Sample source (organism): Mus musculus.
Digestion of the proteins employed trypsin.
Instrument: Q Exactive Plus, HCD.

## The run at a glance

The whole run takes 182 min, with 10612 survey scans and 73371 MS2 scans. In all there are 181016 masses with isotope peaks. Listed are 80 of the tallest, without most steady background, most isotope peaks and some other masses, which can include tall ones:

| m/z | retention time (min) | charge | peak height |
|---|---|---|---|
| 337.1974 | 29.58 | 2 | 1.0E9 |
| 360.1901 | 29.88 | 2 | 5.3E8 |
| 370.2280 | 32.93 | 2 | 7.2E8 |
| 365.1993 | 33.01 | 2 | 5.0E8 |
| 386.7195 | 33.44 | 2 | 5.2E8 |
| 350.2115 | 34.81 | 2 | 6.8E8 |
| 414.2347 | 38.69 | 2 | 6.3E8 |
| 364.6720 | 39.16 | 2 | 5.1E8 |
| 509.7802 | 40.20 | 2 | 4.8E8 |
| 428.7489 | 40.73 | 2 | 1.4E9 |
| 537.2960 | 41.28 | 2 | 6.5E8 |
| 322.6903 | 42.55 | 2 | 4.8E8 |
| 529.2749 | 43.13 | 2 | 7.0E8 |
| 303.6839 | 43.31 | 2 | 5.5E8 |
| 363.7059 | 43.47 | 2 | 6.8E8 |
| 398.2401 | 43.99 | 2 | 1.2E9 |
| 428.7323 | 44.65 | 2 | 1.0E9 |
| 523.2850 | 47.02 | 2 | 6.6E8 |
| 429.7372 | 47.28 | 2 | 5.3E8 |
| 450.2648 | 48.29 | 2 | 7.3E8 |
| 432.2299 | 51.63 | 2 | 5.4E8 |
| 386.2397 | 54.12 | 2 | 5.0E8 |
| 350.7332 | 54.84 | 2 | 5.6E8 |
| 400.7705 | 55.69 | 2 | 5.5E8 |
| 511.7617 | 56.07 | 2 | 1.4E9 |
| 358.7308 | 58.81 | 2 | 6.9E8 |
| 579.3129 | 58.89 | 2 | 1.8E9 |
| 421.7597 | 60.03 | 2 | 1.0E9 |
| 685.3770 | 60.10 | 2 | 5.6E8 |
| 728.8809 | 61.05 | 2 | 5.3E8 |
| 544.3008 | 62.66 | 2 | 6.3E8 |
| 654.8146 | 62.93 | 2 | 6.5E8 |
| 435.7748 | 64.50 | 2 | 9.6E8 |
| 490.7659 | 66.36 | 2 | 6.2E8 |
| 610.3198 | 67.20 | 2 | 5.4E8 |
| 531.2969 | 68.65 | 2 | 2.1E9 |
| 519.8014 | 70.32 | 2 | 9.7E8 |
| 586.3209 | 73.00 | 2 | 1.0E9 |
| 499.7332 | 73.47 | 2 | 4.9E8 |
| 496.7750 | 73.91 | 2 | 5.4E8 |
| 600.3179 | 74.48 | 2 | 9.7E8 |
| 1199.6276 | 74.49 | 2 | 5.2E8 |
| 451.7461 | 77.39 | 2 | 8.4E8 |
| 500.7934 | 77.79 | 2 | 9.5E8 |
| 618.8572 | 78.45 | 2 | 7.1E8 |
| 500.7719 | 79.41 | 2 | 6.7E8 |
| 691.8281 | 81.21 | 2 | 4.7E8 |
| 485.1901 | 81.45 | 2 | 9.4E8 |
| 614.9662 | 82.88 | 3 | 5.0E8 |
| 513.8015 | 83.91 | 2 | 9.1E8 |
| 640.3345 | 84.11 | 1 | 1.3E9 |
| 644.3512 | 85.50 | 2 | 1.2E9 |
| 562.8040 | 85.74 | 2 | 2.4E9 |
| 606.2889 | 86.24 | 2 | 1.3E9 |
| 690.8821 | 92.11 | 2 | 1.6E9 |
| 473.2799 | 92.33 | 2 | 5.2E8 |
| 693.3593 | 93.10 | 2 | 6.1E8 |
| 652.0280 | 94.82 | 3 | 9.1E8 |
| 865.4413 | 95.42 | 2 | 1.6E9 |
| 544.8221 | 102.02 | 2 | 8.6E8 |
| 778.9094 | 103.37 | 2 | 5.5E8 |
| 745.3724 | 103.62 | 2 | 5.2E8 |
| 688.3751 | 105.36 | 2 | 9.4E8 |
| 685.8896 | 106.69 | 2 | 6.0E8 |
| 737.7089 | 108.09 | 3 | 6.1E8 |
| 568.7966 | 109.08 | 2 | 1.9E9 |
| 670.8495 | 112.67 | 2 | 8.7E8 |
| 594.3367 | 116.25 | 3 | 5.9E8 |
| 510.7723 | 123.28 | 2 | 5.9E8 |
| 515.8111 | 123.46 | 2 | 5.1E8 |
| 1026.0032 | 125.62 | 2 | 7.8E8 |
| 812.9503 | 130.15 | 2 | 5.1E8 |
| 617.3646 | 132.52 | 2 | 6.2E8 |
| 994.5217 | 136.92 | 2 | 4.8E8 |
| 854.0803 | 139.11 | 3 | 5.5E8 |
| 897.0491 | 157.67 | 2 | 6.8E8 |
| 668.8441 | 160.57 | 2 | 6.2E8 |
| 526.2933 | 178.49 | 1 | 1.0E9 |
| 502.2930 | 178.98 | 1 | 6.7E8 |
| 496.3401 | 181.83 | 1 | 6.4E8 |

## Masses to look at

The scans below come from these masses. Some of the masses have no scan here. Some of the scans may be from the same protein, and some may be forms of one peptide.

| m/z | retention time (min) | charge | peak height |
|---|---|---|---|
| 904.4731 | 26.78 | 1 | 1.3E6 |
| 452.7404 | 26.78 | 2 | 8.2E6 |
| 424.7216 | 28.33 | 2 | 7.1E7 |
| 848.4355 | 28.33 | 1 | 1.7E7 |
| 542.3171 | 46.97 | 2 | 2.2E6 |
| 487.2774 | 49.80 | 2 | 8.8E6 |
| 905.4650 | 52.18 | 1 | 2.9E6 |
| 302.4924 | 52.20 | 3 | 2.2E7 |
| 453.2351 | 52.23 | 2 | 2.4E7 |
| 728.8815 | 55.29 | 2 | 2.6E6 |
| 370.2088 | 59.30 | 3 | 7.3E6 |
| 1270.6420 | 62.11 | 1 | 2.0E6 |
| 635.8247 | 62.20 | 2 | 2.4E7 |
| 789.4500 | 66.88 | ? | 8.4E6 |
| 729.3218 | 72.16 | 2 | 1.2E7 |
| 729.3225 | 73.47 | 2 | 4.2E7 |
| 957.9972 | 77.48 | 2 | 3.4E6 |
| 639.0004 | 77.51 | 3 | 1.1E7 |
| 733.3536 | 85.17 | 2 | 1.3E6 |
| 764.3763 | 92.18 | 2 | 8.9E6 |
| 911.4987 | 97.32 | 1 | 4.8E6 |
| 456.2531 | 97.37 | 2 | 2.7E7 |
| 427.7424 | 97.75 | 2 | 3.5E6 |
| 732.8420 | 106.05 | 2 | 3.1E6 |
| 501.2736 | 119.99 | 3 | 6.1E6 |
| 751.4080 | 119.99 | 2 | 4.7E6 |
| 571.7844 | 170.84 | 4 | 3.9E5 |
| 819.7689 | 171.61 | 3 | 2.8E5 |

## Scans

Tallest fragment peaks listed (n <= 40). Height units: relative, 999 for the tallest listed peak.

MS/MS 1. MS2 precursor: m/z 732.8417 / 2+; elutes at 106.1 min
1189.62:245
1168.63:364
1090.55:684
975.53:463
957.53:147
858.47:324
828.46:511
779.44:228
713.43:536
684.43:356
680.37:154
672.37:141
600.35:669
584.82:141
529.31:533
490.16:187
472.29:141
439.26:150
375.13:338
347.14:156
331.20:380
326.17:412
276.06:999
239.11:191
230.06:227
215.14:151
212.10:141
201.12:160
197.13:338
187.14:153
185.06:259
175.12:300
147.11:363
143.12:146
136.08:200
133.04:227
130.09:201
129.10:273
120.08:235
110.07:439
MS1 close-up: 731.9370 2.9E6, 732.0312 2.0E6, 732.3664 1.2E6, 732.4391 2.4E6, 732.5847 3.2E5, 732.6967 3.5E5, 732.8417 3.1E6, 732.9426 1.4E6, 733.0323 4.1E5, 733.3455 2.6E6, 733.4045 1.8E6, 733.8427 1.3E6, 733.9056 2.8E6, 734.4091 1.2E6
Peaks accounted for:
ion	m/z
y1+	175.12
y4+	472.29
y5+	529.31
y6+	600.35
y7+	713.43
y8+	828.46
y9+	975.53
y10+	1090.55
y11+	1189.62
b2+	276.06
b3+	375.13
b4+	490.16
a1+	133.04
a3+	347.14
internal-SI	201.12
immonium F	120.08
Peptide call: C(cam)DVDFDIAGPSIR, 0.99
Protein: Non-selective voltage-gated ion channel VDAC1 (Vdac1, Q60932)

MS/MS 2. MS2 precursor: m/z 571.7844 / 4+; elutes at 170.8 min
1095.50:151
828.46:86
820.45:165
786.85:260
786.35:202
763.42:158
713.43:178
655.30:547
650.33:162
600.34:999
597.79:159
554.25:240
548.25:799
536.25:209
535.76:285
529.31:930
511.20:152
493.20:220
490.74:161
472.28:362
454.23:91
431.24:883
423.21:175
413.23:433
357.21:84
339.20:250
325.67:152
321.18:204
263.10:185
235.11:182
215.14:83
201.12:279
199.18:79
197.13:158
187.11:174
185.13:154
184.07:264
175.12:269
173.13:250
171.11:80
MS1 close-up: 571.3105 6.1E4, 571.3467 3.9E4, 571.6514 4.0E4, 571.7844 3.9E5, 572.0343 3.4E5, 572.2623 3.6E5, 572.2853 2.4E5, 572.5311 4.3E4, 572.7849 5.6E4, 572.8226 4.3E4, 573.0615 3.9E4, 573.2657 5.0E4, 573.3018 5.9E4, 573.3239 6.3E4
Compared with scan 1, this peptide measures about 819.44 Da heavier. The peaks in common include scan 1's y1+, y4+, y5+, y6+, y7+ and y8+. Moved by the same mass: that scan's b2+ to 1095.50 (b9+ here).
Peaks accounted for:
ion	m/z
y1+	175.12
y4+	472.28
y5+	529.31
y6+	600.34
y7+	713.43
y8+	828.46
b3+	423.21
b5+	650.33
b5++	325.67
b6+	763.42
b7+	820.45
b8++	490.74
b9+	1095.50
b9++	548.25
b10++	597.79
b11++	655.30
b13++	786.35
internal-LG	171.11
internal-SI-CO	173.13
internal-IA	185.13
internal-SI	201.12
internal-DF-CO	235.11
internal-DF	263.10
b13++ 13C	786.85
Peptide call: REHINLGC(cam)DVDFDIAGPSIR, 0.99
Protein: Non-selective voltage-gated ion channel VDAC1 (Vdac1, Q60932)

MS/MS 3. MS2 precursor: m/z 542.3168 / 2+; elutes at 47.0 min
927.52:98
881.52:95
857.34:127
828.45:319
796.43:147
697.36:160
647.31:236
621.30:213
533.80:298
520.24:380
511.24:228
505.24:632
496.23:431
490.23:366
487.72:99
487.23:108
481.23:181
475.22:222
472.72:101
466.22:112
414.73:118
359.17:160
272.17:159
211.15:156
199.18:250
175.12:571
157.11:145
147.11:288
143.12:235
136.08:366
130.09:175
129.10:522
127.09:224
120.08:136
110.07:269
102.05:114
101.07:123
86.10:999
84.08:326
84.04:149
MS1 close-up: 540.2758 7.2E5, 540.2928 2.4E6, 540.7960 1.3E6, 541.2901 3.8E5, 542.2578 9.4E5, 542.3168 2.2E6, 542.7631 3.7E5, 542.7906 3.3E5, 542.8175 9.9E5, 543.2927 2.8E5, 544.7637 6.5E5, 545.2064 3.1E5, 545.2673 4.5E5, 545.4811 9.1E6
Peaks accounted for:
ion	m/z
y1+	175.12
y8+	828.45
y8++	414.73
y9+	927.52
b7+	697.36
b8+	796.43
y1-H2O+	157.11
parent-NH3++	533.80
immonium E-H2O	84.04
immonium L/I	86.10
immonium E	102.05
Peptide call: RVPGASEVIR, 0.99
Protein: Neurexin-3 (Nrxn3, Q6P9K9)

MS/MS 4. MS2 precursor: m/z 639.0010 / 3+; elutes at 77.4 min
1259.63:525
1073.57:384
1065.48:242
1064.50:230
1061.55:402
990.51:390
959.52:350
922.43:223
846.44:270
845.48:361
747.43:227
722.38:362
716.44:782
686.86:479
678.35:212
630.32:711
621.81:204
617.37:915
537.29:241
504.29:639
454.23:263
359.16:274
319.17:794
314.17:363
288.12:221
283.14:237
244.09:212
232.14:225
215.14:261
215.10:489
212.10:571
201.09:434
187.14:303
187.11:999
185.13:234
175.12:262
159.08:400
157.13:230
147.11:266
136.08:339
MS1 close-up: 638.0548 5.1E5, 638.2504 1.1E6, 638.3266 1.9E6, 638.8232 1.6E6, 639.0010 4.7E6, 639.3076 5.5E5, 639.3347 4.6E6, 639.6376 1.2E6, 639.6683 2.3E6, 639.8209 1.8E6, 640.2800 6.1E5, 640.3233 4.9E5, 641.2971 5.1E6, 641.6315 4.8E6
Peaks accounted for:
ion	m/z
y1+	175.12
y2+	232.14
y3+	319.17
y4+	504.29
y5+	617.37
y6+	716.44
y7+	845.48
y8+	959.52
y9+	1073.57
y9++	537.29
y11+	1259.63
y11++	630.32
y12++	686.86
y13++	722.38
b2+	159.08
b4+	359.16
y11-NH3++	621.81
y12-NH3++	678.35
b3-H2O+	212.10
b5-H2O+	454.23
internal-LA-CO	157.13
internal-LA	185.13
internal-AE	201.09
internal-EN	244.09
internal-SAE	288.12
internal-AEL	314.17
Peptide call: ASAELALGENNEVLK(cam)SGR, 0.90
Protein: Aspartate aminotransferase, mitochondrial (Got2, P05202)

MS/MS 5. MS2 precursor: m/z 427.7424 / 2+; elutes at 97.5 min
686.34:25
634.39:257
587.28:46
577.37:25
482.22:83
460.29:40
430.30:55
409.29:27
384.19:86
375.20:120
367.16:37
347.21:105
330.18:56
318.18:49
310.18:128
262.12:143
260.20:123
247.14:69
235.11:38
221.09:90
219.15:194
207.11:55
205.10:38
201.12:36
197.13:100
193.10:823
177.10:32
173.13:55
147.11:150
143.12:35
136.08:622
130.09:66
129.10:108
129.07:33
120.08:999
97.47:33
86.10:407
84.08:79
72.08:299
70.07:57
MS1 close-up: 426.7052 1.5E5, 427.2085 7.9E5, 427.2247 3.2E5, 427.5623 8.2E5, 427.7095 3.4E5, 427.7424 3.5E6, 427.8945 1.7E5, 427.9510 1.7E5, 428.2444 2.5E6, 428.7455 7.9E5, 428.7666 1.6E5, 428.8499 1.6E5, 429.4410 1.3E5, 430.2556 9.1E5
Peaks accounted for:
ion	m/z
y1+	147.11
y2+	260.20
y4+	430.30
y5+	577.37
y6+	634.39
b2+	221.09
y1-H2O+	129.10
y1-NH3+	130.09
a2+	193.10
internal-GF-CO	177.10
internal-GF	205.10
internal-GFG	262.12
internal-FGL	318.18
internal-GFGL	375.20
immonium K-NH3	84.08
immonium L/I	86.10
immonium F	120.08
immonium Y	136.08
Peptide call: GYGFGLIK, 0.99
Protein: Non-selective voltage-gated ion channel VDAC1 (Vdac1, Q60932)

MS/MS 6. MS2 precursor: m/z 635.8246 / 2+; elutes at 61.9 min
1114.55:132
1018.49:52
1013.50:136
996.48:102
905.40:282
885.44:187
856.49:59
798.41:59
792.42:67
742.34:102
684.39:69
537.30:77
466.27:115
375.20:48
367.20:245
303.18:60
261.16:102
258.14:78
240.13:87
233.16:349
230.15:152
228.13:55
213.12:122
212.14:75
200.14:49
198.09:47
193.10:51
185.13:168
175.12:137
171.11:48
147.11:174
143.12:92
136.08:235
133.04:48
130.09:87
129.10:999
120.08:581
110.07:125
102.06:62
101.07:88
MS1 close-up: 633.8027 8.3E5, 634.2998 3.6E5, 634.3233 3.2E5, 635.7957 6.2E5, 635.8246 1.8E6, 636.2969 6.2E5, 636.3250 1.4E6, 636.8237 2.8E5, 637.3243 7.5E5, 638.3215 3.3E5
Peaks accounted for:
ion	m/z
y1+	147.11
y3+	367.20
y4+	466.27
y5+	537.30
y7+	798.41
y8+	885.44
y9+	1013.50
y10+	1114.55
b2+	258.14
y1-NH3+	130.09
y9-NH3+	996.48
b2-H2O+	240.13
a1+	129.10
a2+	230.15
internal-AV-CO	143.12
internal-AV	171.11
internal-AVG	228.13
internal-FAVG	375.20
immonium Q	101.07
immonium F	120.08
immonium Y	136.08
Peptide call: (cam)-VTQSNFAVGYK, 0.85
Protein: Non-selective voltage-gated ion channel VDAC1 (Vdac1, Q60932)

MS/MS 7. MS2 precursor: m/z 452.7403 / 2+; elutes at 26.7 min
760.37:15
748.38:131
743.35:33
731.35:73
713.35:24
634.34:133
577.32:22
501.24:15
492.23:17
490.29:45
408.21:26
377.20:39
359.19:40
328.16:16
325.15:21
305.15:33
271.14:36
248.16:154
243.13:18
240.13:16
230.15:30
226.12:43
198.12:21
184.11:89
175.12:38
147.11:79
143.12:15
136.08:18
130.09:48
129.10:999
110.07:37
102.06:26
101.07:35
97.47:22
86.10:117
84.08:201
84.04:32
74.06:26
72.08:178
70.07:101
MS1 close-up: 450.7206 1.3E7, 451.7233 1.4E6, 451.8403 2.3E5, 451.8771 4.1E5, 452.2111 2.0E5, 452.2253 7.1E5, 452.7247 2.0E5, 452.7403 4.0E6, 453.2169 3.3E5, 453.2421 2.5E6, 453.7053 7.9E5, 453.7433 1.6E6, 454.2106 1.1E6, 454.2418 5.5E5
Peaks accounted for:
ion	m/z
y1+	147.11
y2+	248.16
y3+	377.20
y4+	490.29
y5+	577.32
y6+	634.34
y7+	748.38
b2+	271.14
b3+	328.16
y1-NH3+	130.09
y2-H2O+	230.15
y3-H2O+	359.19
y7-NH3+	731.35
a1+	129.10
internal-LE	243.13
immonium V	72.08
immonium T	74.06
immonium E-H2O	84.04
immonium K-NH3	84.08
immonium L/I	86.10
immonium E	102.06
Peptide call: (cam)-VNGSLETK, 0.90
Protein: Non-selective voltage-gated ion channel VDAC1 (Vdac1, Q60932)

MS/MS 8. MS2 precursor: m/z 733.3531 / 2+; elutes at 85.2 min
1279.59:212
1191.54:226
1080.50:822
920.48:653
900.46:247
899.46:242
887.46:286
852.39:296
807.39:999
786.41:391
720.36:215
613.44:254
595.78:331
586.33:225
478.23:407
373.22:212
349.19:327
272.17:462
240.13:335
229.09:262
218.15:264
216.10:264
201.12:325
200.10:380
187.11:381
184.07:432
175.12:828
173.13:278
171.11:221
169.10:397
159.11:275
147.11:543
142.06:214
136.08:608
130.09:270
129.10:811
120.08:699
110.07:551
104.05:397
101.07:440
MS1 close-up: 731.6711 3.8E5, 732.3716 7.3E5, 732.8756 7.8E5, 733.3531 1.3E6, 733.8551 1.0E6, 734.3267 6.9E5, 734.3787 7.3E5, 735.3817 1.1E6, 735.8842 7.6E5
Peaks accounted for:
ion	m/z
y1+	147.11
y2+	218.15
y3+	349.19
y4+	478.23
y6+	720.36
y7+	807.39
y8+	920.48
y9+	1080.50
b2+	187.11
y1-H2O+	129.10
y1-NH3+	130.09
y2-NH3+	201.12
y10-NH3+	1191.54
y10-H2O++	595.78
b2-H2O+	169.10
b3-H2O+	240.13
a2+	159.11
internal-AQ	200.10
immonium Q	101.07
immonium M	104.05
Peptide call: VSAQC(cam)LSEIEMAK, 0.99
Protein: Flotillin-1 (Flot1, O08917)

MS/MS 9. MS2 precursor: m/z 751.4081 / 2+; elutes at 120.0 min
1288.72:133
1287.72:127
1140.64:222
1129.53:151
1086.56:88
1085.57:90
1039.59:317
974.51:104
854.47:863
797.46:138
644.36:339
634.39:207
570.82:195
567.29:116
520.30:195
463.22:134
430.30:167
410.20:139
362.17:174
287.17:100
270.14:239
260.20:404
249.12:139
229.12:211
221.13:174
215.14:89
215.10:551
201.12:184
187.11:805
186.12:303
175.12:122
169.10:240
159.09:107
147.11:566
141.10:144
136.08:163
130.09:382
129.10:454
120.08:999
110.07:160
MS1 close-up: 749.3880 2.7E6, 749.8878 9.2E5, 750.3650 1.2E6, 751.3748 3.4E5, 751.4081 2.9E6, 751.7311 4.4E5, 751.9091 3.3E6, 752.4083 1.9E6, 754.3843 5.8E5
Relative to scan 5, this peptide measures about 647.33 Da heavier. The peaks in common include scan 5's y1+, y2+, y4+ and y6+.
Peaks accounted for:
ion	m/z
y1+	147.11
y2+	260.20
y4+	430.30
y6+	634.39
y7+	797.46
y8+	854.47
y9+	1039.59
y9++	520.30
y10+	1140.64
y10++	570.82
y11+	1287.72
y11++	644.36
b2+	215.10
b3+	362.17
b4+	463.22
b10+	1129.53
y1-H2O+	129.10
y1-NH3+	130.09
a2+	187.11
internal-FT-CO	221.13
internal-FT	249.12
internal-TK(cam)	287.17
immonium F	120.08
immonium Y	136.08
y11+ 13C	1288.72
Peptide call: DVFTK(cam)GYGFGLIK, 0.90
Protein: Non-selective voltage-gated ion channel VDAC1 (Vdac1, Q60932)

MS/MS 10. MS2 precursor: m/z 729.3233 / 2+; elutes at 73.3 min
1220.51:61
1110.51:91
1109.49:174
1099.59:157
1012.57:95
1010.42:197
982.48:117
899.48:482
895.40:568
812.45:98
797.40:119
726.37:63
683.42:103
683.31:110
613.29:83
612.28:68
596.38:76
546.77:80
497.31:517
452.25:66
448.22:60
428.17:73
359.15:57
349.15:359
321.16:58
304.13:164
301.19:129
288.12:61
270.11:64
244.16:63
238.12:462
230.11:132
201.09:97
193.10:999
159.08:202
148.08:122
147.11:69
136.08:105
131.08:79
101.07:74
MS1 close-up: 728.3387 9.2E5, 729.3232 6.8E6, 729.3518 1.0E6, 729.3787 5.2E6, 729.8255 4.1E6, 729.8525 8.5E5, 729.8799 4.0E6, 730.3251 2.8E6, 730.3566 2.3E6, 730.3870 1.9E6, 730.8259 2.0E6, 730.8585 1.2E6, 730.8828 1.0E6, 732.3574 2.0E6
Peaks accounted for:
ion	m/z
y1+	147.11
y4+	452.25
y5+	612.28
y8+	895.40
y9+	1010.42
y10+	1109.49
b2+	349.15
b3+	448.22
y11-NH3+	1220.51
a1+	193.10
a2+	321.16
internal-SA-CO	131.08
internal-SA	159.08
immonium Q	101.07
immonium Y	136.08
Peptide call: (cam)-YQVDPDAC(cam)FSAK, 0.75
Protein: Non-selective voltage-gated ion channel VDAC1 (Vdac1, Q60932), if the peptide is right

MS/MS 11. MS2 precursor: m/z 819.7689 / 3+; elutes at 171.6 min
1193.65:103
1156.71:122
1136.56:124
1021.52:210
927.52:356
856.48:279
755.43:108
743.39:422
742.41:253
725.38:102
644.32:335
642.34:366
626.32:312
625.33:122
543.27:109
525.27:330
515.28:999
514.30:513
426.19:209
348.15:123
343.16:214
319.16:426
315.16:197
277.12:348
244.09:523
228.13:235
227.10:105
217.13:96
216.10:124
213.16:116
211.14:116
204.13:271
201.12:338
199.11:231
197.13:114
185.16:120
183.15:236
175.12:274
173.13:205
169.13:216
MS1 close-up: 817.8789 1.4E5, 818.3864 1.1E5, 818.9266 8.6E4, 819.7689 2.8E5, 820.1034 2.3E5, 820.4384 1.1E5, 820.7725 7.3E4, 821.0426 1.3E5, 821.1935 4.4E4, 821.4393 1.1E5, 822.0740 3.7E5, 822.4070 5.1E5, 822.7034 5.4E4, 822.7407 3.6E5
Peaks accounted for:
ion	m/z
y2+	204.13
y3+	319.16
y5+	515.28
y6+	644.32
y7+	743.39
y8+	856.48
y9+	927.52
b3+	244.09
b4+	343.16
b6+	543.27
b7+	642.34
b8+	755.43
y6-H2O+	626.32
y7-H2O+	725.38
b6-H2O+	525.27
a3+	216.10
a4+	315.16
internal-PV-CO	169.13
internal-SL-CO	173.13
internal-LV-CO	185.16
internal-PV	197.13
internal-EP-CO	199.11
internal-SL	201.12
internal-LV	213.16
internal-EP	227.10
internal-IN	228.13
internal-FE	277.12
internal-AFE	348.15
Peptide call: DGAVSLVINLGSGAFEAIVEPVN(deam)GK, 0.98
Protein: Neurexin-3 (Nrxn3, Q6P9K9)

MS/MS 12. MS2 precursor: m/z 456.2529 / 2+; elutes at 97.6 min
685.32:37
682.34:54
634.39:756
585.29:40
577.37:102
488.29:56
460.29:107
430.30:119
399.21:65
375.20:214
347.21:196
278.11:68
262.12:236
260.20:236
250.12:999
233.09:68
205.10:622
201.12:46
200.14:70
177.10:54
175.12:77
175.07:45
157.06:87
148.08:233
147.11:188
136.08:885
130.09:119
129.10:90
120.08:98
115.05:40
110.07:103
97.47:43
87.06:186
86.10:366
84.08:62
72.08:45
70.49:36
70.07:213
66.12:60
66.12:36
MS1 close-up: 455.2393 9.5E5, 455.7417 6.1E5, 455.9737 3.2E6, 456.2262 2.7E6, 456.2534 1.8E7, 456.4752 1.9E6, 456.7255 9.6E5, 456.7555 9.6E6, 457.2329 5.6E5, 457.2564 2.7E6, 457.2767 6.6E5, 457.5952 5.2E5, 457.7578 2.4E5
Compared with scan 5, the neutral mass is about 57.02 Da heavier. Shared peaks include scan 5's y1+, y2+, y4+, y5+ and y6+. Moved by the same mass: scan 5's b2+ to 278.11.
Peaks accounted for:
ion	m/z
y1+	147.11
y2+	260.20
y4+	430.30
y5+	577.37
y6+	634.39
b1+	115.05
b2+	278.11
y1-H2O+	129.10
y1-NH3+	130.09
a1+	87.06
a2+	250.12
internal-GF-CO	177.10
internal-GF	205.10
internal-GFG	262.12
internal-GFGL	375.20
immonium K-NH3	84.08
immonium L/I	86.10
immonium F	120.08
immonium Y	136.08
Peptide call: (cam)-GYGFGLIK, 0.85
Protein: Non-selective voltage-gated ion channel VDAC1 (Vdac1, Q60932)

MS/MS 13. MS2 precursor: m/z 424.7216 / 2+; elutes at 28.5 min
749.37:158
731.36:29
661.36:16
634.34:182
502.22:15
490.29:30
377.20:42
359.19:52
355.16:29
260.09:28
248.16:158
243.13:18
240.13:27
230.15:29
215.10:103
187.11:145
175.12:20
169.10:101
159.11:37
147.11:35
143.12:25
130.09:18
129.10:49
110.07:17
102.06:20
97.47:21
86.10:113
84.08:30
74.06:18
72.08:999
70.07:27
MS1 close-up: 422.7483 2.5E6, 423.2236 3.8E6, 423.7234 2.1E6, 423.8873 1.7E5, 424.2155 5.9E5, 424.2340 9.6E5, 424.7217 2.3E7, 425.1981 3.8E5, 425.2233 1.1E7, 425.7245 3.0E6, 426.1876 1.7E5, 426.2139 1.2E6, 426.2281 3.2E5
Compared with scan 7, the neutral mass is about 56.04 Da lighter. Recurring here: that scan's y1+, y2+, y3+, y4+ and y6+. Moved by the same mass: scan 7's b2+ to 215.10.
Peaks accounted for:
ion	m/z
y1+	147.11
y2+	248.16
y3+	377.20
y4+	490.29
y6+	634.34
y7+	749.37
b2+	215.10
y1-H2O+	129.10
y1-NH3+	130.09
y2-H2O+	230.15
y3-H2O+	359.19
y7-H2O+	731.36
a2+	187.11
internal-LE	243.13
internal-N(deam)GS	260.09
immonium V	72.08
immonium T	74.06
immonium K-NH3	84.08
immonium L/I	86.10
immonium E	102.06
Peptide call: VN(deam)GSLETK, 0.99
Protein: Non-selective voltage-gated ion channel VDAC1 (Vdac1, Q60932)

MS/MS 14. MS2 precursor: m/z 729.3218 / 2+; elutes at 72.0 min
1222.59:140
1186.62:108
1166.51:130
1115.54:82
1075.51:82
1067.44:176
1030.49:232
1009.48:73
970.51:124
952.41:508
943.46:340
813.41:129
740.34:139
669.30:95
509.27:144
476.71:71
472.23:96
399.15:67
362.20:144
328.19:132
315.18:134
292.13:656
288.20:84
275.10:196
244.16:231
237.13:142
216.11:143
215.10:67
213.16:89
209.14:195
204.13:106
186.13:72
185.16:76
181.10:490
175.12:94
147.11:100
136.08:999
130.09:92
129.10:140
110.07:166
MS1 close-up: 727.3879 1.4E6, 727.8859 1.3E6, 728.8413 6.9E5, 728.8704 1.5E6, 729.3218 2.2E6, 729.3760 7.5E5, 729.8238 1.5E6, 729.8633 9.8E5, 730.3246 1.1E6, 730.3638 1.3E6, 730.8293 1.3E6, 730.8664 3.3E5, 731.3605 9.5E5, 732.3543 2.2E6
Peaks accounted for: none
Peptide call: unidentified

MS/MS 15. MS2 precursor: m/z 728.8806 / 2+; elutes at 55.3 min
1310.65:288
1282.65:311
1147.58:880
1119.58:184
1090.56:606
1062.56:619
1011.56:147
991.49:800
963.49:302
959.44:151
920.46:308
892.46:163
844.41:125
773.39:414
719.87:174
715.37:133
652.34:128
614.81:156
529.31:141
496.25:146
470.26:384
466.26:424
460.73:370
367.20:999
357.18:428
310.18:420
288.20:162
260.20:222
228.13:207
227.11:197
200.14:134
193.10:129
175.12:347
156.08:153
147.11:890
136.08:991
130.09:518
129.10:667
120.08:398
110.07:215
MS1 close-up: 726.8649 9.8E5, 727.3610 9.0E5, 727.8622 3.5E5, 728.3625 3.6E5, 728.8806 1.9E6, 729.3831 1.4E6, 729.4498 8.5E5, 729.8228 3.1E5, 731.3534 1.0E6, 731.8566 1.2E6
Against scan 6, the neutral mass is about 186.11 Da heavier. Shared peaks include that scan's y1+, y3+ and y4+.
Peaks accounted for:
ion	m/z
y1+	147.11
y2+	310.18
y3+	367.20
y4+	466.26
b7+	773.39
b8+	920.46
b8++	460.73
b9+	991.49
b9++	496.25
b10+	1090.56
b11+	1147.58
b12+	1310.65
y1-H2O+	129.10
y1-NH3+	130.09
b2-NH3+	227.11
a8+	892.46
a9+	963.49
a10+	1062.56
a11+	1119.58
a12+	1282.65
parent-H2O++	719.87
internal-AVG	228.13
immonium F	120.08
immonium Y	136.08
Peptide call: SRVTQSNFAVGYK, 0.99
Protein: Non-selective voltage-gated ion channel VDAC1 (Vdac1, Q60932)

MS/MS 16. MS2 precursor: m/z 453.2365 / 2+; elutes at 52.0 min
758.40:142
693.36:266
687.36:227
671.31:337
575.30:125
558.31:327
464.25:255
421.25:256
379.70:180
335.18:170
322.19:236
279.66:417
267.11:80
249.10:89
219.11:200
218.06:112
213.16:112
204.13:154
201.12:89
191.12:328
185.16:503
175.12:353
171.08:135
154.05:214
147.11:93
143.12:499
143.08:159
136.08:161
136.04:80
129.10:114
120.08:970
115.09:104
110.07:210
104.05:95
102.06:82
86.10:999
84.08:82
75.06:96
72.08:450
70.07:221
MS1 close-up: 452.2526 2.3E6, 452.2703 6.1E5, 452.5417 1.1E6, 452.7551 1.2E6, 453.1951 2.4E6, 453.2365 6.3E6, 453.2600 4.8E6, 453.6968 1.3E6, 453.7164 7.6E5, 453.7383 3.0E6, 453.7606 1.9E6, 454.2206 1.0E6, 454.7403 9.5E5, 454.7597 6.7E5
Peaks accounted for:
ion	m/z
y1+	175.12
y2+	322.19
y3+	421.25
y4+	558.31
y4++	279.66
y5+	687.36
y6+	758.40
y6++	379.70
b2+	219.11
y5-H2O++	335.18
a2+	191.12
internal-EH-H2O	249.10
internal-EH	267.11
immonium V	72.08
immonium E	102.06
immonium H	110.07
immonium F	120.08
Peptide call: FAEHVFR, 0.99
Protein: Neuron-specific calcium-binding protein hippocalcin (Hpca, P84075) (or a close relative)

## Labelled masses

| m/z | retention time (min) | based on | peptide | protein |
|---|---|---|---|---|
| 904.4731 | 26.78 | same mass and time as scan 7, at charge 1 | (cam)-VNGSLETK | Vdac1 |
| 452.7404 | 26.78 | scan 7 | (cam)-VNGSLETK | Vdac1 |
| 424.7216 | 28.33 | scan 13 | VN(deam)GSLETK | Vdac1 |
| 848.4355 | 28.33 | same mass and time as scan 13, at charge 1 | VN(deam)GSLETK | Vdac1 |
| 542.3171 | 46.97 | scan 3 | RVPGASEVIR | Nrxn3 |
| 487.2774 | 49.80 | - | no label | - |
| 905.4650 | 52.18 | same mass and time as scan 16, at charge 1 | FAEHVFR | Hpca (or a close relative) |
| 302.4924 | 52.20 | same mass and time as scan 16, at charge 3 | FAEHVFR | Hpca (or a close relative) |
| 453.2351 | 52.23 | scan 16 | FAEHVFR | Hpca (or a close relative) |
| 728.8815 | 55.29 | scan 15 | SRVTQSNFAVGYK | Vdac1 |
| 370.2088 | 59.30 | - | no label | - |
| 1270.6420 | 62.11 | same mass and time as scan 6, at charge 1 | (cam)-VTQSNFAVGYK | Vdac1 |
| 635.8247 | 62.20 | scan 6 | (cam)-VTQSNFAVGYK | Vdac1 |
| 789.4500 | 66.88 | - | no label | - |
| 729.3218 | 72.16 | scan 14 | no label | - |
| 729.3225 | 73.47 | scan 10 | (cam)-YQVDPDAC(cam)FSAK (uncertain) | Vdac1, if the peptide is right |
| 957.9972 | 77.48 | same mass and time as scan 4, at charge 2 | ASAELALGENNEVLK(cam)SGR | Got2 |
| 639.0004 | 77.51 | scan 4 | ASAELALGENNEVLK(cam)SGR | Got2 |
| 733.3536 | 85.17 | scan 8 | VSAQC(cam)LSEIEMAK | Flot1 |
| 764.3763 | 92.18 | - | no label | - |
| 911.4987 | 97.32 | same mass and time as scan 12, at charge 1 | (cam)-GYGFGLIK | Vdac1 |
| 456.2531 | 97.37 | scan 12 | (cam)-GYGFGLIK | Vdac1 |
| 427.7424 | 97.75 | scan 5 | GYGFGLIK | Vdac1 |
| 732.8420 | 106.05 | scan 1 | C(cam)DVDFDIAGPSIR | Vdac1 |
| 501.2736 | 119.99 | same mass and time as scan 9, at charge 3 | DVFTK(cam)GYGFGLIK | Vdac1 |
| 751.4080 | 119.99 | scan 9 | DVFTK(cam)GYGFGLIK | Vdac1 |
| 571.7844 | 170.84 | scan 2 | REHINLGC(cam)DVDFDIAGPSIR | Vdac1 |
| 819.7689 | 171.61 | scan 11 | DGAVSLVINLGSGAFEAIVEPVN(deam)GK | Nrxn3 |

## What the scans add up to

- Scans 1, 2, 5, 6, 7, 9, 12, 13 and 15: 7 peptides of Non-selective voltage-gated ion channel VDAC1 (Vdac1, Q60932). These scans cover residues 29-41, 67-74, 133-152 and 175-187 of its 296 residues. Scan 10 may belong here too.
- Scans 3 and 11: 2 peptides of Neurexin-3 (Nrxn3, Q6P9K9). These scans cover residues 312-336 and 1481-1490 of its 1571 residues.